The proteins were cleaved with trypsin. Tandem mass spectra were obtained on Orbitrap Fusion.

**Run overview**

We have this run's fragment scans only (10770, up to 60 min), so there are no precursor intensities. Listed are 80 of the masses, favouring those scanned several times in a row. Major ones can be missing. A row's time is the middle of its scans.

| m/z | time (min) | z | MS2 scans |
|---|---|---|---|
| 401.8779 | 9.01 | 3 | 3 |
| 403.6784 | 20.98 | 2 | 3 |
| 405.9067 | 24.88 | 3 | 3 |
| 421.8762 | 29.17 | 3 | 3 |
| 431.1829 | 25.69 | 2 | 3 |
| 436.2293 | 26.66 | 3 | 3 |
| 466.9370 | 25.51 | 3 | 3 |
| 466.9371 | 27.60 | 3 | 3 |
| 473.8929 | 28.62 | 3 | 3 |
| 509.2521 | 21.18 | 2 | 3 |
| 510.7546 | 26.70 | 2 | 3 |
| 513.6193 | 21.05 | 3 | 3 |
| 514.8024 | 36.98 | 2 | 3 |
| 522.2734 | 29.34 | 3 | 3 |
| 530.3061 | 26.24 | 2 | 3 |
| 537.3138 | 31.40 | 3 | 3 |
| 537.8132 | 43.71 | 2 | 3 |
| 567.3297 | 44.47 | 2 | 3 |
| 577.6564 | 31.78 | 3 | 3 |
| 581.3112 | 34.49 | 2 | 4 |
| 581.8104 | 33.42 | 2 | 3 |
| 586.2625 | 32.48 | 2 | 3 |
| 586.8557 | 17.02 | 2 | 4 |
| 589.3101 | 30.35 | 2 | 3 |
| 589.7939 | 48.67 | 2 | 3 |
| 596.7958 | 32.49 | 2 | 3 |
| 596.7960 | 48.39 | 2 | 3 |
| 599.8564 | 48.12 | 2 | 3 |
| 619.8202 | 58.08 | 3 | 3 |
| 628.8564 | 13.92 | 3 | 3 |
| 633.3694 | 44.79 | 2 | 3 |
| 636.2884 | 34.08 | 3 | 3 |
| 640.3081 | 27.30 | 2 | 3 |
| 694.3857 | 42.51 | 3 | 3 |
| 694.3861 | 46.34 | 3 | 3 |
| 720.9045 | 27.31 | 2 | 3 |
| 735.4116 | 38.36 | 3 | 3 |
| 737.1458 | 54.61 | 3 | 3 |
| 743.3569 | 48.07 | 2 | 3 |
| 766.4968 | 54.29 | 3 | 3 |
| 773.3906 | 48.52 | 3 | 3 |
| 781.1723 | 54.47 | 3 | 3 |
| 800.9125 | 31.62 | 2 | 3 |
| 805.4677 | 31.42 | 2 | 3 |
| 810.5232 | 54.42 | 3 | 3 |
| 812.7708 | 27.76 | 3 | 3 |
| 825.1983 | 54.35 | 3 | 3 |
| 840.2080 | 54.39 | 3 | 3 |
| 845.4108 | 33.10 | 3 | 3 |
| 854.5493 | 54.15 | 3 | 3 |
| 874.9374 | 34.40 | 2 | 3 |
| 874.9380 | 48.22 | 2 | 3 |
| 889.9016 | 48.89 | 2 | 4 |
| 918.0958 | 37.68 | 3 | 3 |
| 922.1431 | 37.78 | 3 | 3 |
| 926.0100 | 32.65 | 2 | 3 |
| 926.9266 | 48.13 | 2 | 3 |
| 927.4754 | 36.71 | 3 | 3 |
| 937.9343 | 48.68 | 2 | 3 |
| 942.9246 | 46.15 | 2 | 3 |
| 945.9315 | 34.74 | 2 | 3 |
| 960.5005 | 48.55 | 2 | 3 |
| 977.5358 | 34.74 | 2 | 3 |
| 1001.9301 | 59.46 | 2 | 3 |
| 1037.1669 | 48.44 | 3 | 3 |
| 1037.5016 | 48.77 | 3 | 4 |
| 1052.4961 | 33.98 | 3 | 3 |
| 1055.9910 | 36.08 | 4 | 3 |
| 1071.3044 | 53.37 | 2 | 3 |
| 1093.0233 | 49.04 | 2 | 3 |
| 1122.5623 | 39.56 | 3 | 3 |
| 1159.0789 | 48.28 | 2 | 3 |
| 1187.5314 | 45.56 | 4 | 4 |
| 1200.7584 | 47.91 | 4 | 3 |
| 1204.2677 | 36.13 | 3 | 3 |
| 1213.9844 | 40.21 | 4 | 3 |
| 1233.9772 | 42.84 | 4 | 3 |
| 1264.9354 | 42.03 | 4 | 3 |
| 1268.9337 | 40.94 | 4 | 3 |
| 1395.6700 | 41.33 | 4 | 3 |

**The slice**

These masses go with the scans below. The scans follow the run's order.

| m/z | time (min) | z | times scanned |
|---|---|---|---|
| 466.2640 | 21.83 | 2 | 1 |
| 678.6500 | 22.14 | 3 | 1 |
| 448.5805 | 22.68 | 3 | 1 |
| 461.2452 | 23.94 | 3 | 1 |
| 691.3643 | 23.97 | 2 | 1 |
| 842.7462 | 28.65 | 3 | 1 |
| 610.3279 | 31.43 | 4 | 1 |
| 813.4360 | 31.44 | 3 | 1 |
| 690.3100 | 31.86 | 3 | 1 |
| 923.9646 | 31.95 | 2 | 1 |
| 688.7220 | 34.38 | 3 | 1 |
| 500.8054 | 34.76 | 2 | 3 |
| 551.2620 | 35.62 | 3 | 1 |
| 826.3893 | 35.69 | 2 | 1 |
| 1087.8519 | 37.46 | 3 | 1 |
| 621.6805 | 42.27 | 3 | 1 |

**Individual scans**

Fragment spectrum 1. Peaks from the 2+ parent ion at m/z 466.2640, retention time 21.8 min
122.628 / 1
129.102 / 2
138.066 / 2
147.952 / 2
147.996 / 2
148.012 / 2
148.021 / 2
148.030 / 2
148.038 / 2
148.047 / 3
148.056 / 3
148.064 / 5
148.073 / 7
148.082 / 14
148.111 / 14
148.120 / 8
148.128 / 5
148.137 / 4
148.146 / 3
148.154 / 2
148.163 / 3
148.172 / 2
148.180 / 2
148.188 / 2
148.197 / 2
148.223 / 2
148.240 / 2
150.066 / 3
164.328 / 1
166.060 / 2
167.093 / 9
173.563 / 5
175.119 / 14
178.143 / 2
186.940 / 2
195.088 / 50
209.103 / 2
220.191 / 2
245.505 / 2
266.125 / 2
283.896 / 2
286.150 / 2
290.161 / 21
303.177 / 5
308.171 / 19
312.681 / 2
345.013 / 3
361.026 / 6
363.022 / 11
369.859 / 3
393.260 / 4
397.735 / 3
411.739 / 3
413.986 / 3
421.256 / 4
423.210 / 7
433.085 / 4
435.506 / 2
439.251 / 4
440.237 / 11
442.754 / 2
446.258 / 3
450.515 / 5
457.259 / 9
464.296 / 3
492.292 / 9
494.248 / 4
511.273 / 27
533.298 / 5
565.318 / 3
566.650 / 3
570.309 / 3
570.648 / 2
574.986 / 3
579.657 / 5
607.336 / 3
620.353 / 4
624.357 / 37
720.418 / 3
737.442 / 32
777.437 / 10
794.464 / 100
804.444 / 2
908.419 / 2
Shortlist:
1) HGLIAHQR: secure
Identified fragments: {"y1": 175.119, "y2": 303.177, "y3": 440.237, "y4": 511.273, "y5": 624.357, "y5^2": 312.681, "y6": 737.442, "y7": 794.464, "y7^2": 397.735, "b2": 195.088, "b3": 308.171, "b4": 421.256, "b5": 492.292, "y2-17": 286.150, "y3-17": 423.210, "y4-17": 494.248, "y5-17": 607.336, "y6-17": 720.418, "y7-17": 777.437, "b3-18": 290.161, "a2": 167.093, "a4": 393.260, "a5": 464.296, "precursor-18^2": 457.259, "internal AH": 209.103, "internal HQ": 266.125}

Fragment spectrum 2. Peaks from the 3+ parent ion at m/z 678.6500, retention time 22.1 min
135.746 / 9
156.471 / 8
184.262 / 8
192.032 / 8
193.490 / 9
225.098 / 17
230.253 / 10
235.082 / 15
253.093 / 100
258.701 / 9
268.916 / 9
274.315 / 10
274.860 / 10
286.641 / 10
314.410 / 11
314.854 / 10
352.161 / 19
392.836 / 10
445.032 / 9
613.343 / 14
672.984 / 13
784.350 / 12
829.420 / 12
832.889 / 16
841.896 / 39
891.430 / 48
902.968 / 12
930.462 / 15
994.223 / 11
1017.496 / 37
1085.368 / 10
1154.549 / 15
Shortlist:
1) DHVGQNTQHSTTDSHISR(+14.02): outside chance
2) DHVGQNTQHSTTD(+14.02)SHISR: outside chance
The peaks do not settle the modification site.
Identified fragments (best match): {"y5": 613.343, "y7": 829.420, "y8": 930.462, "y9": 1017.496, "y10": 1154.549, "y15^2": 841.896, "y16^2": 891.430, "b2": 253.093, "b3": 352.161, "y15-18^2": 832.889, "b2-18": 235.082, "a2": 225.098, "precursor-17^3": 672.984}

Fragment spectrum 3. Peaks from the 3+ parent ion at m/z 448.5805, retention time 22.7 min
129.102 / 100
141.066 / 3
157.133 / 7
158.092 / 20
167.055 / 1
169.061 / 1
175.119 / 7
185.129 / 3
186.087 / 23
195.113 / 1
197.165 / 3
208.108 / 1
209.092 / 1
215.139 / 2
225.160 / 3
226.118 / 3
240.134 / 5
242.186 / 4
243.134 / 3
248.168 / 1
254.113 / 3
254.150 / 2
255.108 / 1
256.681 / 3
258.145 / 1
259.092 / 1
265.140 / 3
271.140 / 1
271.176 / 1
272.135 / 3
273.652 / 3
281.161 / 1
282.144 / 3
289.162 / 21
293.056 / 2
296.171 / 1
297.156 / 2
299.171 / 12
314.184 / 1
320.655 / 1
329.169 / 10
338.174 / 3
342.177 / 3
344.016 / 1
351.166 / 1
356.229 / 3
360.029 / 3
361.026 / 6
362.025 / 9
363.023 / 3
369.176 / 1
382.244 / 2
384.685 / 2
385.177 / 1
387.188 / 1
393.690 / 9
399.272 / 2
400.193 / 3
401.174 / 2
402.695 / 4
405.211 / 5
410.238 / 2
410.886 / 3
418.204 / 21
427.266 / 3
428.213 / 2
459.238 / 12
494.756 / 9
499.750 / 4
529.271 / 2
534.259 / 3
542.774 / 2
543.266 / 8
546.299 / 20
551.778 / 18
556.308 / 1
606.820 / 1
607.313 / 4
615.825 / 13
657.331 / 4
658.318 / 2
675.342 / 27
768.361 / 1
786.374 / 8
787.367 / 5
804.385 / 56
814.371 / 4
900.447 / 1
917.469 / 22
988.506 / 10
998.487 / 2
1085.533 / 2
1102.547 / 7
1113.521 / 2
Shortlist:
1) LKNAIEEKENR: secure
Identified fragments: {"y1": 175.119, "y2": 289.162, "y3": 418.204, "y4": 546.299, "y4^2": 273.652, "y5": 675.342, "y5^2": 338.174, "y6": 804.385, "y6^2": 402.695, "y7": 917.469, "y7^2": 459.238, "y8": 988.506, "y8^2": 494.756, "y9": 1102.547, "y9^2": 551.778, "y10^2": 615.825, "y10^3": 410.886, "b2": 242.186, "b3": 356.229, "b4": 427.266, "y1-17": 158.092, "y2-17": 272.135, "y3-18": 400.193, "y3-17": 401.174, "y4-17": 529.271, "y4-17^2": 265.140, "y5-18": 657.331, "y5-17": 658.318, "y5-18^2": 329.169, "y6-18": 786.374, "y6-18^2": 393.690, "y7-17": 900.447, "y9-18^2": 542.774, "y9-17^2": 543.266, "y10-18^2": 606.820, "y10-17^2": 607.313, "b2-17": 225.160, "b4-17": 410.238, "a4": 399.272, "internal AI-28": 157.133, "internal AI": 185.129, "internal NA": 186.087, "internal IE-28": 215.139, "internal EK-18": 240.134, "internal IE": 243.134, "internal EK": 258.145, "internal EE": 259.092, "internal NAI": 299.171, "internal KNA": 314.184, "internal EEK-18": 369.176, "internal EEK": 387.188, "internal NAIE": 428.213}

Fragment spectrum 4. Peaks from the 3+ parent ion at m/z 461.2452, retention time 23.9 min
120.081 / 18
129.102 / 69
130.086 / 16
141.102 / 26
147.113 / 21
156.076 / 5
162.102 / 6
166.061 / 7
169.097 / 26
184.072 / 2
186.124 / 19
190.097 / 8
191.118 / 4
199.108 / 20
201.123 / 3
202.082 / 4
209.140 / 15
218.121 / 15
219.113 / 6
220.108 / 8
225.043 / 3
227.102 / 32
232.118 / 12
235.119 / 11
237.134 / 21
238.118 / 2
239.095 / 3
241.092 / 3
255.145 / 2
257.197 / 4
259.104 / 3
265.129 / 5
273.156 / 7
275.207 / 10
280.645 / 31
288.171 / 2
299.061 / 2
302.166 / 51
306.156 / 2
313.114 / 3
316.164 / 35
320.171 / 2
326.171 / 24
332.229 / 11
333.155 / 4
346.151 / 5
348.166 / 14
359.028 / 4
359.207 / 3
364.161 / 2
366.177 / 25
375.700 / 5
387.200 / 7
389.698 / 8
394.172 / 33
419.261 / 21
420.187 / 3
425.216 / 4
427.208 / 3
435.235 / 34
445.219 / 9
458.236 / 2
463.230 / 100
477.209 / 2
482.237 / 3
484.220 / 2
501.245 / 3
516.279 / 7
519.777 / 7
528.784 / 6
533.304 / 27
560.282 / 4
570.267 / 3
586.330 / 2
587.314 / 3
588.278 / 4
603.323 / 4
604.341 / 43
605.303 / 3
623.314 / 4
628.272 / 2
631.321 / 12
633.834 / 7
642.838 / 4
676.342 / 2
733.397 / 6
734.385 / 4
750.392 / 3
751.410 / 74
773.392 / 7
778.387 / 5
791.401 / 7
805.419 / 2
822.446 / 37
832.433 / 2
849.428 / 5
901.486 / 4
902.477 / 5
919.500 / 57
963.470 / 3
Shortlist:
1) PEVHPAFANSGKK: secure
Identified fragments: {"y1": 147.113, "y2": 275.207, "y3": 332.229, "y4": 419.261, "y5": 533.304, "y6": 604.341, "y7": 751.410, "y8": 822.446, "y9": 919.500, "y10^2": 528.784, "y12^2": 642.838, "b2": 227.102, "b3": 326.171, "b4": 463.230, "b4^2": 232.118, "b5": 560.282, "b5^2": 280.645, "b6": 631.321, "b6^2": 316.164, "b7": 778.387, "b7^2": 389.698, "b8": 849.428, "b8^2": 425.216, "b9": 963.470, "b9^2": 482.237, "y1-18": 129.102, "y1-17": 130.086, "y2-18": 257.197, "y5-17": 516.279, "y6-18": 586.330, "y6-17": 587.314, "y7-18": 733.397, "y7-17": 734.385, "y8-17": 805.419, "y9-18": 901.486, "y9-17": 902.477, "y10-18^2": 519.777, "y12-18^2": 633.834, "b4-18": 445.219, "a2": 199.108, "a4": 435.235, "a6": 603.323, "a7": 750.392, "internal PA-28": 141.102, "internal PA": 169.097, "internal NS-18": 184.072, "internal GK": 186.124, "internal AF-28": 191.118, "internal NS": 202.082, "internal VH-28": 209.140, "internal AF": 219.113, "internal HP": 235.119, "internal VH": 237.134, "internal NSG-18": 241.092, "internal SGK-18": 255.145, "internal NSG": 259.104, "internal SGK": 273.156, "internal HPA": 306.156, "internal FAN": 333.155, "internal EVH-18": 348.166, "internal EVH": 366.177, "internal PAFA": 387.200, "internal FANS": 420.187, "internal PAFAN": 501.245, "internal PAFANS": 588.278, "imm F": 120.081}

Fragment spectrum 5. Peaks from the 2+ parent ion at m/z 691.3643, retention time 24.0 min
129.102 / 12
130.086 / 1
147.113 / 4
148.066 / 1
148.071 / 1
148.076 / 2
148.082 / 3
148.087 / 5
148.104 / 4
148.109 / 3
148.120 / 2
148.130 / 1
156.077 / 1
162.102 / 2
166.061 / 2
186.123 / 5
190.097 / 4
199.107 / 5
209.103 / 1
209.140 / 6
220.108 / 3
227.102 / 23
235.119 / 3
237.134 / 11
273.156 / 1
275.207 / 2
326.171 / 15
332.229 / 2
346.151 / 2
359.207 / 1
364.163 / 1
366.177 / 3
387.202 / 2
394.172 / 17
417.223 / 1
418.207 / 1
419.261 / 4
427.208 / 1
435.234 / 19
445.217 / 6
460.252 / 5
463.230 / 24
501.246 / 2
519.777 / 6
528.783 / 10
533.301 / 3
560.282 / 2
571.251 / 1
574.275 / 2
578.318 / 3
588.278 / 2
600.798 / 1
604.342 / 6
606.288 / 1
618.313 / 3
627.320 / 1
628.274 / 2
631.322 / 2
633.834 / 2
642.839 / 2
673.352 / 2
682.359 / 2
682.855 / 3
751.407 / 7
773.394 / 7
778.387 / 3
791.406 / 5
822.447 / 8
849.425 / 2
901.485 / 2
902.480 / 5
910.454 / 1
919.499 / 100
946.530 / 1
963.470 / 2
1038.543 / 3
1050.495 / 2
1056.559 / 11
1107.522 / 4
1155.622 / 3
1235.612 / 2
The same neutral mass as scan 4, in a different charge state and at about the same time. Recurring here: that scan's y4, y5, y6, y7, y8, y9, y10^2 and y12^2.
Shortlist:
1) PEVHPAFANSGKK: secure
Identified fragments: {"y1": 147.113, "y2": 275.207, "y3": 332.229, "y4": 419.261, "y5": 533.301, "y6": 604.342, "y7": 751.407, "y8": 822.447, "y9": 919.499, "y9^2": 460.252, "y10": 1056.559, "y10^2": 528.783, "y11": 1155.622, "y11^2": 578.318, "y12^2": 642.839, "b2": 227.102, "b3": 326.171, "b4": 463.230, "b5": 560.282, "b6": 631.322, "b7": 778.387, "b8": 849.425, "b9": 963.470, "b10": 1050.495, "b11": 1107.522, "b12": 1235.612, "b12^2": 618.313, "y1-18": 129.102, "y1-17": 130.086, "y9-18": 901.485, "y9-17": 902.480, "y10-18": 1038.543, "y10-18^2": 519.777, "y12-18^2": 633.834, "b4-18": 445.217, "a2": 199.107, "a4": 435.234, "precursor-18^2": 682.359, "precursor-17^2": 682.855, "internal GK": 186.123, "internal VH-28": 209.140, "internal HP": 235.119, "internal VH": 237.134, "internal SGK": 273.156, "internal EVH": 366.177, "internal PAFA": 387.202, "internal PAFAN": 501.246, "internal PAFANS": 588.278}

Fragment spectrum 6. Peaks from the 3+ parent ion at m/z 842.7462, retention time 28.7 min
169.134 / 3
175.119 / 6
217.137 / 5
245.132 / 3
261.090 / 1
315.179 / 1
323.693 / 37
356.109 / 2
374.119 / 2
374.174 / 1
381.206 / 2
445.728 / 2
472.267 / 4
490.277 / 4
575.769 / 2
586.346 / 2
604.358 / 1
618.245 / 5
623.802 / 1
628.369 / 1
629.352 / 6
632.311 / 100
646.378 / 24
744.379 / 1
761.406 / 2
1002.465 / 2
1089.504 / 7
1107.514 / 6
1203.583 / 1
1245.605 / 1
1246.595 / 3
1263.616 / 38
Shortlist:
1) AC(+57.02)RGYWPMYIGGYLEHRQIR: outside chance
Identified fragments: {"y1": 175.119, "y12-17^2": 744.379, "precursor^2": 1263.616}

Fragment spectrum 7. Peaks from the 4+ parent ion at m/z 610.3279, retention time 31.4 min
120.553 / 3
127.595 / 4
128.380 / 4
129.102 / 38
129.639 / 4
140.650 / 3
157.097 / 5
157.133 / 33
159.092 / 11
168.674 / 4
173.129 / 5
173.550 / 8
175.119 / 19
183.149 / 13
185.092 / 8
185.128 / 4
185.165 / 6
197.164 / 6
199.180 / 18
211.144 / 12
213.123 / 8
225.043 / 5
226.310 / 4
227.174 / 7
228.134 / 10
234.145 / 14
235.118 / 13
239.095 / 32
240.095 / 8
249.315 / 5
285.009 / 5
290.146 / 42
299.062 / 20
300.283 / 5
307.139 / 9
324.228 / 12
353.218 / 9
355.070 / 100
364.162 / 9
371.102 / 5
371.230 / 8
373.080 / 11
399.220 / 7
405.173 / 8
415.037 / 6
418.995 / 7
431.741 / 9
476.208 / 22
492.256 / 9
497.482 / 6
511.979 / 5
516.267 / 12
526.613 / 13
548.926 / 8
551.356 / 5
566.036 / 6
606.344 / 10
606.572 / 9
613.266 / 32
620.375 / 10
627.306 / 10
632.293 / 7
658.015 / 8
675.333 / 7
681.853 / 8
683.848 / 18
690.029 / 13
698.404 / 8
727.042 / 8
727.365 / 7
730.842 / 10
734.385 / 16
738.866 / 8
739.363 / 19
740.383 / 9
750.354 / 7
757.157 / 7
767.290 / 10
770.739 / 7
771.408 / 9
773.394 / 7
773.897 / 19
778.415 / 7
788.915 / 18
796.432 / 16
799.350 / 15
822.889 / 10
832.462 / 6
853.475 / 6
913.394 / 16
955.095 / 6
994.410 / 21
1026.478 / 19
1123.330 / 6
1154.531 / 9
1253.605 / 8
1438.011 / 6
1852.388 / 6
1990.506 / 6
Shortlist:
1) KLEPHEKPLLVQLNWHADDR: secure
Identified fragments: {"y1": 175.119, "y2": 290.146, "y3": 405.173, "y4": 476.208, "y5": 613.266, "y5^2": 307.139, "y6": 799.350, "y7": 913.394, "y8": 1026.478, "y9": 1154.531, "y10": 1253.605, "y10^2": 627.306, "y11^2": 683.848, "y12^2": 740.383, "y13^2": 788.915, "y17^3": 690.029, "y19^3": 770.739, "b3": 371.230, "b6": 734.385, "b7^2": 431.741, "y11-17^2": 675.333, "b3-18": 353.218, "b12-17^2": 698.404, "internal PLL": 324.228, "internal EPH": 364.162, "internal PHEK": 492.256, "internal PLLVQ": 551.356, "imm W": 159.092}

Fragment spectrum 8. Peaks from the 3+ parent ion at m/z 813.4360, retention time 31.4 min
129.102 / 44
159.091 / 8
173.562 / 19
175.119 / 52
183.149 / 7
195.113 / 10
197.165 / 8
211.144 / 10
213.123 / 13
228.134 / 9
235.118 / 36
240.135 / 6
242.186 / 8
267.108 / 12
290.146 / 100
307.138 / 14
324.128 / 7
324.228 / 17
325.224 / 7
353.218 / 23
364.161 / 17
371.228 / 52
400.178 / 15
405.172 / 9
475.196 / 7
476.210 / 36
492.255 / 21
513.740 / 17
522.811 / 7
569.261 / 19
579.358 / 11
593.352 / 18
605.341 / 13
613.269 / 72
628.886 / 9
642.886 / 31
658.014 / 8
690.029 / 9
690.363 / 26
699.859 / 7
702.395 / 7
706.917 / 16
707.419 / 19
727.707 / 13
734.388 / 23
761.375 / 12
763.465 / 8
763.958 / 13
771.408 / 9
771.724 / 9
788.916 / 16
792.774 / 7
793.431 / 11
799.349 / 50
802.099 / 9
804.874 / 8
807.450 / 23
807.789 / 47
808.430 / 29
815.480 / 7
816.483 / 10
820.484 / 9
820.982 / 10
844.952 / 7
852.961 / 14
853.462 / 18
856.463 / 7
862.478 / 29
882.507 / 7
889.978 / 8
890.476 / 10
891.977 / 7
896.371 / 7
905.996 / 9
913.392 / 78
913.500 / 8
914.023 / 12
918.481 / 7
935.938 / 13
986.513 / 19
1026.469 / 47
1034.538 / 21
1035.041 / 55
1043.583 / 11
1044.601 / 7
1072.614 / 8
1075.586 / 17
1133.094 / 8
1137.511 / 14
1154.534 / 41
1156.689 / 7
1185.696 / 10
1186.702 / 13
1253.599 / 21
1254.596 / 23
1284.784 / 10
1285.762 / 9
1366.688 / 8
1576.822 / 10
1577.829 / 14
The same neutral mass as scan 7, at another charge and at about the same time. Shared peaks include scan 7's y5^2, y6, y7, y8, y9, y10, y13^2 and y17^3.
Shortlist:
1) KLEPHEKPLLVQLNWHADDR: secure
Identified fragments: {"y1": 175.119, "y2": 290.146, "y3": 405.172, "y4": 476.210, "y5": 613.269, "y5^2": 307.138, "y6": 799.349, "y6^2": 400.178, "y7": 913.392, "y8": 1026.469, "y8^2": 513.740, "y9": 1154.534, "y10": 1253.599, "y11": 1366.688, "y13": 1576.822, "y13^2": 788.916, "y14^2": 852.961, "y17^2": 1034.538, "y17^3": 690.029, "b2": 242.186, "b3": 371.228, "b5": 605.341, "b6": 734.388, "b7": 862.478, "b9": 1072.614, "b10": 1185.696, "b10^2": 593.352, "b11^2": 642.886, "b12^2": 706.917, "b13^2": 763.465, "b14^2": 820.484, "y7-17": 896.371, "y9-17": 1137.511, "y9-17^2": 569.261, "b3-18": 353.218, "internal PL-28": 183.149, "internal PL": 211.144, "internal VQ": 228.134, "internal PH": 235.118, "internal HE": 267.108, "internal HAD": 324.128, "internal PLL": 324.228, "internal EPH": 364.161, "internal PHEK": 492.255, "internal PHEKPL": 702.395, "imm W": 159.091, "b12^2 isotope": 707.419, "b14^2 isotope": 820.982, "y14^2 isotope": 853.462, "b10 isotope": 1186.702, "y10 isotope": 1254.596, "y13 isotope": 1577.829}

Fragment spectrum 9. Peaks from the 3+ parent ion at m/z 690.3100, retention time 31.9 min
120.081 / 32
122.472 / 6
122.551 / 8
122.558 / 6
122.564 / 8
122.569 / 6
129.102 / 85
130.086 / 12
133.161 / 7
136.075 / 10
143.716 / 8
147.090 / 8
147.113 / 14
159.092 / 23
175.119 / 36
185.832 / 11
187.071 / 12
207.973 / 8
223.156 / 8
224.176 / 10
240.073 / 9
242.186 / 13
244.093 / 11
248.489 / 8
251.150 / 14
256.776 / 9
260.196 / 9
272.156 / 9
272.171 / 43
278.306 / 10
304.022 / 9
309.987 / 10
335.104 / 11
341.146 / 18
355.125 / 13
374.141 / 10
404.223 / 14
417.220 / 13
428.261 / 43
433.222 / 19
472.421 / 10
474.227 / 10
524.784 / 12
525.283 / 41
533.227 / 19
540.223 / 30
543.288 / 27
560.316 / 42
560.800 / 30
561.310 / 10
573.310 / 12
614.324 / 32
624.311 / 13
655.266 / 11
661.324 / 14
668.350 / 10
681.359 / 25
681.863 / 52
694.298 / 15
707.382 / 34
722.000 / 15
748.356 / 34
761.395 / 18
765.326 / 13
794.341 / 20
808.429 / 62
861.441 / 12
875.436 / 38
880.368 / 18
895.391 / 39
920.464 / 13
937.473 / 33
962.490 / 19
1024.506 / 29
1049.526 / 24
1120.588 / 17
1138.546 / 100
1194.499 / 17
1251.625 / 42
Shortlist:
1) HLC(+57.02)EPGADNAENFADGVPR: secure
Identified fragments: {"y1": 175.119, "y2": 272.171, "y4": 428.261, "y5": 543.288, "y6": 614.324, "y7": 761.395, "y8": 875.436, "b2": 251.150, "b4": 540.223, "b6": 694.298, "b7": 765.326, "b8": 880.368, "b10^2": 533.227, "y5-18": 525.283, "a2": 223.156, "internal GAD": 244.093, "internal PGAD": 341.146, "imm F": 120.081}

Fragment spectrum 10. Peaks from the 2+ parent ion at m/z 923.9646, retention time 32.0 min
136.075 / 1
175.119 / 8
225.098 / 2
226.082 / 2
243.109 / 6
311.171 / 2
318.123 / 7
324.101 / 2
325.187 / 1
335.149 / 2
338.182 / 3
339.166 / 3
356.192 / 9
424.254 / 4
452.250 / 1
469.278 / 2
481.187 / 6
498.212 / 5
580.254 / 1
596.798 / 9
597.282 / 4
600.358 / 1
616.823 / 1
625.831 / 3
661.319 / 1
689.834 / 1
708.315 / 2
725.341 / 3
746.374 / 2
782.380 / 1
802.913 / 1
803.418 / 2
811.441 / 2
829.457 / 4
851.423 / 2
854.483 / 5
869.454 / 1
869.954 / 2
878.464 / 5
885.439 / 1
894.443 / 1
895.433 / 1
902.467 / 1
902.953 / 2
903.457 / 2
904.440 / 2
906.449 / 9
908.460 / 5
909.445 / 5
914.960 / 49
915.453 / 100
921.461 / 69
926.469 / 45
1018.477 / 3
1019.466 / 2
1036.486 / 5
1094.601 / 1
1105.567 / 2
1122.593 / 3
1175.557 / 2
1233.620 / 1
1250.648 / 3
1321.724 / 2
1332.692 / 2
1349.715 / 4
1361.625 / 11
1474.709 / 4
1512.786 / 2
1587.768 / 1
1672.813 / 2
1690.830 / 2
Shortlist:
1) QNLIGERDPVQVYC(+57.02)R: secure
Identified fragments: {"y1": 175.119, "y2": 335.149, "y3": 498.212, "y4": 597.282, "y5": 725.341, "y7": 921.461, "y8": 1036.486, "y9^2": 596.798, "y10^2": 661.319, "y11^2": 689.834, "y12^2": 746.374, "y13^2": 802.913, "b2": 243.109, "b3": 356.192, "b4": 469.278, "b7": 811.441, "b8": 926.469, "b10": 1122.593, "b11": 1250.648, "b11^2": 625.831, "b12": 1349.715, "b13": 1512.786, "b14": 1672.813, "y2-17": 318.123, "y3-17": 481.187, "y4-17": 580.254, "y5-17": 708.315, "y7-17": 904.440, "y8-18": 1018.477, "y8-17": 1019.466, "y9-17": 1175.557, "y11-17": 1361.625, "y12-17": 1474.709, "y14-17^2": 851.423, "b2-18": 225.098, "b2-17": 226.082, "b3-18": 338.182, "b3-17": 339.166, "b4-17": 452.250, "b8-18": 908.460, "b8-17": 909.445, "b10-17": 1105.567, "b11-17": 1233.620, "b11-18^2": 616.823, "b12-17": 1332.692, "a10": 1094.601, "a12": 1321.724, "precursor-18^2": 914.960, "precursor-17^2": 915.453, "internal YC(+57.02)": 324.101, "internal PVQ": 325.187, "internal PVQV": 424.254, "imm Y": 136.075, "y13^2 isotope": 803.418}

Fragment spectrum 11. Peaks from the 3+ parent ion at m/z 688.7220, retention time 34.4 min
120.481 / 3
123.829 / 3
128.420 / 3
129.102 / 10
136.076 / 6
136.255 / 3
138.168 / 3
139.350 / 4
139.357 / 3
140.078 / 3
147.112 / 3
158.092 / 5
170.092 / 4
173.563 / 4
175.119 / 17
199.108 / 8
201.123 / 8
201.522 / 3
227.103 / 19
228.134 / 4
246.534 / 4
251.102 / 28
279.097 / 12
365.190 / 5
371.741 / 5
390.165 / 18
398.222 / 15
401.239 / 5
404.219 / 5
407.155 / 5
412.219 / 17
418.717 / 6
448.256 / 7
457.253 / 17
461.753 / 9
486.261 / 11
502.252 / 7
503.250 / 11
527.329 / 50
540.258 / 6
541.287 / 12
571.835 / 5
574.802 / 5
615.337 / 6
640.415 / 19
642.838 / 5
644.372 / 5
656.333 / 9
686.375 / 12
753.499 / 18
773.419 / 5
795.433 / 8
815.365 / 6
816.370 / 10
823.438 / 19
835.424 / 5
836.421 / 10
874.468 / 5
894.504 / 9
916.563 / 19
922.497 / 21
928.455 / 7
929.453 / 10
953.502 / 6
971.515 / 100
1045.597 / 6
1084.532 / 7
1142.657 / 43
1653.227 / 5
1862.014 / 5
Shortlist:
1) VQHHLAHVPEYLLPAALR: secure
Identified fragments: {"y1": 175.119, "y5": 527.329, "y6": 640.415, "y7": 753.499, "y8": 916.563, "y9": 1045.597, "y10": 1142.657, "y10^2": 571.835, "b2": 228.134, "b3": 365.190, "b4": 502.252, "b5": 615.337, "b6": 686.375, "b7": 823.438, "b7^2": 412.219, "b8": 922.497, "b8^2": 461.753, "b10^2": 574.802, "b11^2": 656.333, "y1-17": 158.092, "a7": 795.433, "a8": 894.504, "internal PEY": 390.165, "internal PEYL": 503.250, "imm Y": 136.076}
Likely co-fragmented peptide: DYQPTEQDILR (2+), giving b2 279.097, b3 407.155, y5 644.372, y6 773.419, y7 874.468, y8 971.515

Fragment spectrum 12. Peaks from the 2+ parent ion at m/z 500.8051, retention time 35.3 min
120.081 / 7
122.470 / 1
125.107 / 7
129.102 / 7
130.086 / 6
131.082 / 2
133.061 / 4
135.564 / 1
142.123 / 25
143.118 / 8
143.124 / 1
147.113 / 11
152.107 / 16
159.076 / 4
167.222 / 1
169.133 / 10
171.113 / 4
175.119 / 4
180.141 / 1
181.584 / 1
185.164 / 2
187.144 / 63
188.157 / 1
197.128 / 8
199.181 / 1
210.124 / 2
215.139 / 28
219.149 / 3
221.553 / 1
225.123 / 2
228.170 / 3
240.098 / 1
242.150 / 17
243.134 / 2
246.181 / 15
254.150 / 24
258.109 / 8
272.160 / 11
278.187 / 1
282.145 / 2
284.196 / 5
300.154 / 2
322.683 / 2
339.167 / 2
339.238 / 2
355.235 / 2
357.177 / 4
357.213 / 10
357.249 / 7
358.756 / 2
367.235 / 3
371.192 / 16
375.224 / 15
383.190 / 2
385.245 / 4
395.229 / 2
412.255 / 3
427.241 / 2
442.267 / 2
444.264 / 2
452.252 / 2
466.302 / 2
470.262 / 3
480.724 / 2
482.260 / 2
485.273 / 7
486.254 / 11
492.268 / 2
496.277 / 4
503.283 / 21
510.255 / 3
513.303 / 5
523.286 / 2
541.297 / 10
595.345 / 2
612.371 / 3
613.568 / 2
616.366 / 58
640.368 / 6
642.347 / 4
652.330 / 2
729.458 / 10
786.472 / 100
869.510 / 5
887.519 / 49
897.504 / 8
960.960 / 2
Shortlist:
1) LTGILQEVK: secure
Identified fragments: {"y1": 147.113, "y2": 246.181, "y3": 375.224, "y4": 503.283, "y5": 616.366, "y7": 786.472, "y8": 887.519, "y8^2": 444.264, "b2": 215.139, "b3": 272.160, "b4": 385.245, "y1-18": 129.102, "y1-17": 130.086, "y2-18": 228.170, "y3-18": 357.213, "y4-18": 485.273, "y4-17": 486.254, "y8-18": 869.510, "b2-18": 197.128, "b3-18": 254.150, "b4-18": 367.235, "a2": 187.144, "a4": 357.249, "internal TG-28": 131.082, "internal GI-28": 143.118, "internal TG": 159.076, "internal GI": 171.113, "internal QE-18": 240.098, "internal LQ": 242.150, "internal QE": 258.109, "internal GIL": 284.196, "internal QEV-18": 339.167, "internal ILQ": 355.235, "internal QEV": 357.177, "internal LQE": 371.192, "internal GILQ": 412.255, "internal LQEV": 470.262}

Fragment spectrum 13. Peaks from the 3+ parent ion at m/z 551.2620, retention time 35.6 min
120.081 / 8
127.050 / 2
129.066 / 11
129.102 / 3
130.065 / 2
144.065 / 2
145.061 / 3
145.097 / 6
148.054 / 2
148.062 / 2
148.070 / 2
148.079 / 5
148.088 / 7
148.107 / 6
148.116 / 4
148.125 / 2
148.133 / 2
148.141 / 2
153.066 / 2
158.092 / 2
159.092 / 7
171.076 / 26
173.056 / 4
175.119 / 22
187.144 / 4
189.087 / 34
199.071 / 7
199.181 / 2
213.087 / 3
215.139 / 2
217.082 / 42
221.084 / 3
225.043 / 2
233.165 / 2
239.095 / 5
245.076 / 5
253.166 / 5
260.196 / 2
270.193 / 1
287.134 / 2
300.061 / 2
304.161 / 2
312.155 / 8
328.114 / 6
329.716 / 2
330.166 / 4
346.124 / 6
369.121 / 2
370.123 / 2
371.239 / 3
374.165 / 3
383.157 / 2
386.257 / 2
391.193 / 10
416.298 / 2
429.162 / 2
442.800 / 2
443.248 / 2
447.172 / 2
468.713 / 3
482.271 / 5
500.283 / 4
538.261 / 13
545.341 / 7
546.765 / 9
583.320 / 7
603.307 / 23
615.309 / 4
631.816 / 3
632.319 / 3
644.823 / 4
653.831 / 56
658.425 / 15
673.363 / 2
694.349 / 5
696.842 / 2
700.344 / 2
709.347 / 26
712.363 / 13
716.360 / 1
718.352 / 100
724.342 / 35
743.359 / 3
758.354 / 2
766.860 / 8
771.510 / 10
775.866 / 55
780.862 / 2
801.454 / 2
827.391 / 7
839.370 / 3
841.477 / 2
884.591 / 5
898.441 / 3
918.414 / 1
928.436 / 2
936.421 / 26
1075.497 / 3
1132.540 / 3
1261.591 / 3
Shortlist:
1) TDETLRPDWFSER: secure
Identified fragments: {"y1": 175.119, "y2": 304.161, "y3": 391.193, "y4": 538.261, "y5": 724.342, "y6": 839.370, "y7": 936.421, "y7^2": 468.713, "y8^2": 546.765, "y9^2": 603.307, "y10^2": 653.831, "y11^2": 718.352, "y12^2": 775.866, "b2": 217.082, "b3": 346.124, "b4": 447.172, "b6": 716.360, "b8": 928.436, "b10": 1261.591, "y1-17": 158.092, "y2-17": 287.134, "y3-17": 374.165, "y7-18": 918.414, "y8-17": 1075.497, "y10-18^2": 644.823, "y11-18^2": 709.347, "y12-18^2": 766.860, "b2-18": 199.071, "b3-18": 328.114, "b4-18": 429.162, "a2": 189.087, "internal TL-28": 187.144, "internal PD": 213.087, "internal TL": 215.139, "internal DE": 245.076, "internal LR": 270.193, "internal TLR": 371.239, "internal LRPD": 482.271, "internal ETLR": 500.283, "imm F": 120.081, "imm W": 159.092}

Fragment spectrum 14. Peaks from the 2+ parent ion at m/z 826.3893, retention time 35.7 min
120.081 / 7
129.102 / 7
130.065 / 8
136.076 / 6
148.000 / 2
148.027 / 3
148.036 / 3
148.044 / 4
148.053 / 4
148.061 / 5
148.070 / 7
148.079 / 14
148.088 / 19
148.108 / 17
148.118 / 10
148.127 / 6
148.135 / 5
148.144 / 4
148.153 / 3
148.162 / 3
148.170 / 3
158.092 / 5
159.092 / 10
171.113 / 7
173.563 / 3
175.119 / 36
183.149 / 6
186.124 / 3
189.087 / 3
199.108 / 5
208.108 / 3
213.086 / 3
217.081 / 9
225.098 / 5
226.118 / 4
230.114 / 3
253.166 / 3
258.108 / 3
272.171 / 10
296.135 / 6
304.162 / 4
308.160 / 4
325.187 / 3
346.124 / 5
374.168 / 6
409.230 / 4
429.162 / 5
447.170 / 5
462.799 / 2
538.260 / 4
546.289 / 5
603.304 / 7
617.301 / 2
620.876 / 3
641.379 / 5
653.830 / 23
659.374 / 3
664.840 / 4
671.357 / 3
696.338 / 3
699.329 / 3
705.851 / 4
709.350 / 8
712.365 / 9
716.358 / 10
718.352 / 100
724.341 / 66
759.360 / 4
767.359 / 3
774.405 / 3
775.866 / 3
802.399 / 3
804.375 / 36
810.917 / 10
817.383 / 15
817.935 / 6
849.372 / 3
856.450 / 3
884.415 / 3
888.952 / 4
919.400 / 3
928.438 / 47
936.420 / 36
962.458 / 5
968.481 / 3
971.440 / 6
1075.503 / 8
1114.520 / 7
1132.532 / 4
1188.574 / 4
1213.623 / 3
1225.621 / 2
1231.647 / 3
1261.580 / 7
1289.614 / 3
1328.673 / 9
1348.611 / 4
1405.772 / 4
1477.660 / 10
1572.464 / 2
Same neutral mass as scan 13, in a different charge state and at about the same time. Recurring here: that scan's y2, y4, y5, y7, y9^2, y10^2, y11^2 and y12^2.
Shortlist:
1) TDETLRPDWFSER: secure
Identified fragments: {"y1": 175.119, "y2": 304.162, "y4": 538.260, "y5": 724.341, "y7": 936.420, "y9^2": 603.304, "y10^2": 653.830, "y11^2": 718.352, "y12^2": 775.866, "b2": 217.081, "b3": 346.124, "b4": 447.170, "b6": 716.358, "b8": 928.438, "b9": 1114.520, "b10": 1261.580, "b11": 1348.611, "b12": 1477.660, "y1-17": 158.092, "y3-17": 374.168, "y7-17": 919.400, "y8-17": 1075.503, "y9-17": 1188.574, "y11-18^2": 709.350, "y12-17^2": 767.359, "b4-18": 429.162, "b6-17": 699.329, "a2": 189.087, "precursor-18^2": 817.383, "internal PD": 213.086, "imm F": 120.081, "imm W": 159.092}
Likely co-fragmented peptide: QPVPGVLLMDYHQR (2+), giving b2 226.118, b3 325.187, y6 849.372, y7 962.458, b11 1213.623, y11 1328.673

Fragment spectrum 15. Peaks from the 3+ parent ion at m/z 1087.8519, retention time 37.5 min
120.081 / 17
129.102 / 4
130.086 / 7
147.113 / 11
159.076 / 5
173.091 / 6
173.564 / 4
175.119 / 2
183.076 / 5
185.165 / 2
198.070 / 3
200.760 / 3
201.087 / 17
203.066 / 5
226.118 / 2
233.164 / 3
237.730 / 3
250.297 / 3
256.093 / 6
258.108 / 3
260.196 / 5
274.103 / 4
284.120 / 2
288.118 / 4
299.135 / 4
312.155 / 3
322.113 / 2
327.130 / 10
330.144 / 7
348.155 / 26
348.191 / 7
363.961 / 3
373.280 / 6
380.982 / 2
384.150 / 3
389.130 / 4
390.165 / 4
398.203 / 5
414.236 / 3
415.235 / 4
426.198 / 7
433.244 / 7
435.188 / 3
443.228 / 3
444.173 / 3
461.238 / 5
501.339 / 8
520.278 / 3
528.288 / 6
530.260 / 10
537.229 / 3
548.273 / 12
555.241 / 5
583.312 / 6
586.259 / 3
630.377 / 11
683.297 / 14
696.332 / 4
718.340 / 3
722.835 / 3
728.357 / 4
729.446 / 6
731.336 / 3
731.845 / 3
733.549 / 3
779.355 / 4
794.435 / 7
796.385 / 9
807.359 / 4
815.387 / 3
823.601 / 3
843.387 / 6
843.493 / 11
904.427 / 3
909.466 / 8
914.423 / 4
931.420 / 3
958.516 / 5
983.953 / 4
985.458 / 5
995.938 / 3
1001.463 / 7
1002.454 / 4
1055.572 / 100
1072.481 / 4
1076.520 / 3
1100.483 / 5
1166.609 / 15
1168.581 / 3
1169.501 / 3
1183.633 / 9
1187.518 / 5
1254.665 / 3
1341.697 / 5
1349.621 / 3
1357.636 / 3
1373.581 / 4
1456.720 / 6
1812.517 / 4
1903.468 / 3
Shortlist:
1) EAFLSPTSKDQADAADSADSAQPDNVEQLIK: secure
Identified fragments: {"y1": 147.113, "y2": 260.196, "y3": 373.280, "y4": 501.339, "y5": 630.377, "y6": 729.446, "y7": 843.493, "y8": 958.516, "y9": 1055.572, "y9^2": 528.288, "y10": 1183.633, "y11": 1254.665, "y12": 1341.697, "y13": 1456.720, "y26^2": 1357.636, "b2": 201.087, "b3": 348.155, "b4": 461.238, "b5": 548.273, "b10": 1076.520, "b14^2": 731.336, "y1-18": 129.102, "y1-17": 130.086, "y10-17": 1166.609, "y10-18^2": 583.312, "y19-17^2": 985.458, "b2-18": 183.076, "b3-18": 330.144, "b4-18": 443.228, "b5-18": 530.260, "b7-18": 728.357, "b8-18": 815.387, "b14-17^2": 722.835, "b20-17^2": 995.938, "a2": 173.091, "a4": 433.244, "a5": 520.278, "internal SA": 159.076, "internal DS": 203.066, "internal QP": 226.118, "internal ADS-18": 256.093, "internal EQ": 258.108, "internal ADS": 274.103, "internal PDN": 327.130, "internal FLS": 348.191, "internal DSAD": 389.130, "internal PTSK": 414.236, "internal PDNV": 426.198, "internal PDNVE": 555.241, "internal PDNVEQ": 683.297, "imm F": 120.081}

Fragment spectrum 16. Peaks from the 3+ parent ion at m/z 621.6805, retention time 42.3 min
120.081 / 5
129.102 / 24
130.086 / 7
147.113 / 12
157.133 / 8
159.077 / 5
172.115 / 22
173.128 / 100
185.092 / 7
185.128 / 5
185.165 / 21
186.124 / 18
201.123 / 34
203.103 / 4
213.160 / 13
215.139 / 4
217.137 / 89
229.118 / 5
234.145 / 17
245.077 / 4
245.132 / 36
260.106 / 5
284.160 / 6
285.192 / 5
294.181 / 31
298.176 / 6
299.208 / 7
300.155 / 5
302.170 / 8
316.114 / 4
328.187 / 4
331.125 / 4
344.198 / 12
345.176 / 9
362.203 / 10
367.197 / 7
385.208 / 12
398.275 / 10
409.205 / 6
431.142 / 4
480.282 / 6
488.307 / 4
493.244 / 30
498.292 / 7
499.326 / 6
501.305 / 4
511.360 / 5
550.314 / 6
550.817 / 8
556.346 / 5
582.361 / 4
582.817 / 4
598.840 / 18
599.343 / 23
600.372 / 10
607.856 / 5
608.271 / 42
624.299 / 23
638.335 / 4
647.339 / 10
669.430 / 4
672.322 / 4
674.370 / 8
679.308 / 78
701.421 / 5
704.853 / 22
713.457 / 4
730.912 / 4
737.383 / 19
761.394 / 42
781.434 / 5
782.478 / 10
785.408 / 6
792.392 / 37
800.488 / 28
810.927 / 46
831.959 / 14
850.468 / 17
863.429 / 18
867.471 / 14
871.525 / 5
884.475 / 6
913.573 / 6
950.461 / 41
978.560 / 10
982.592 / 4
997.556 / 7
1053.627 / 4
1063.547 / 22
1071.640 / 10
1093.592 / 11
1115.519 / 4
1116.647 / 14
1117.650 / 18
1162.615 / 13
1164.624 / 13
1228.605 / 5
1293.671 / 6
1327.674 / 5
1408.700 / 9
Shortlist:
1) SLTTLGKVISALADMQSK: secure
Identified fragments: {"y1": 147.113, "y2": 234.145, "y3": 362.203, "y4": 493.244, "y5": 608.271, "y6": 679.308, "y7": 792.392, "y8": 863.429, "y9": 950.461, "y10": 1063.547, "y11": 1162.615, "y13^2": 674.370, "y14^2": 730.912, "y15^2": 781.434, "y16^2": 831.959, "b2": 201.123, "b3": 302.170, "b7": 701.421, "b8": 800.488, "b9": 913.573, "b11": 1071.640, "y1-18": 129.102, "y1-17": 130.086, "y3-17": 345.176, "b3-18": 284.160, "b4-18": 385.208, "b5-18": 498.292, "b8-18": 782.478, "b10-18": 982.592, "b11-18": 1053.627, "a2": 173.128, "internal AL-28": 157.133, "internal SA": 159.077, "internal TT-18": 185.092, "internal AL": 185.128, "internal VI-28": 185.165, "internal GK": 186.124, "internal TT": 203.103, "internal VI": 213.160, "internal LT": 215.139, "internal MQ": 260.106, "internal GKV": 285.192, "internal LGK": 299.208, "internal LAD": 300.155, "internal LGKV": 398.275}
Likely co-fragmented peptide: MLVLDEADKLLSQDFK (3+), giving b2 245.132, y2 294.181, b3 344.198, y5 624.299, y6 737.383, y7 850.468, y8 978.560, y9 1093.592, y10 1164.624, y11 1293.671, y12 1408.700

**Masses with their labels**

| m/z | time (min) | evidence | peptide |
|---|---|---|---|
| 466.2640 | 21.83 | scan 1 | HGLIAHQR |
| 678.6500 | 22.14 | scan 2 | DHVGQNTQHSTTDSHISR(+14.02) (only a guess) |
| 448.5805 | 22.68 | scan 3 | LKNAIEEKENR |
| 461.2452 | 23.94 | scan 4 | PEVHPAFANSGKK |
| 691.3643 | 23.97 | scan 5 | PEVHPAFANSGKK |
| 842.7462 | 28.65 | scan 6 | AC(+57.02)RGYWPMYIGGYLEHRQIR (only a guess) |
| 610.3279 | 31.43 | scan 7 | KLEPHEKPLLVQLNWHADDR |
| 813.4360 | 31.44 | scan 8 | KLEPHEKPLLVQLNWHADDR |
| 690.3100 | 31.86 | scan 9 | HLC(+57.02)EPGADNAENFADGVPR |
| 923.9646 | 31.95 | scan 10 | QNLIGERDPVQVYC(+57.02)R |
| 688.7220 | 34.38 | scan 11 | VQHHLAHVPEYLLPAALR |
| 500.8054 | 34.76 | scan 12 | LTGILQEVK |
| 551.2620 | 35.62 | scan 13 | TDETLRPDWFSER |
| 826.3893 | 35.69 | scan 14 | TDETLRPDWFSER |
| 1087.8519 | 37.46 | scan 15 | EAFLSPTSKDQADAADSADSAQPDNVEQLIK |
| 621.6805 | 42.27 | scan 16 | SLTTLGKVISALADMQSK |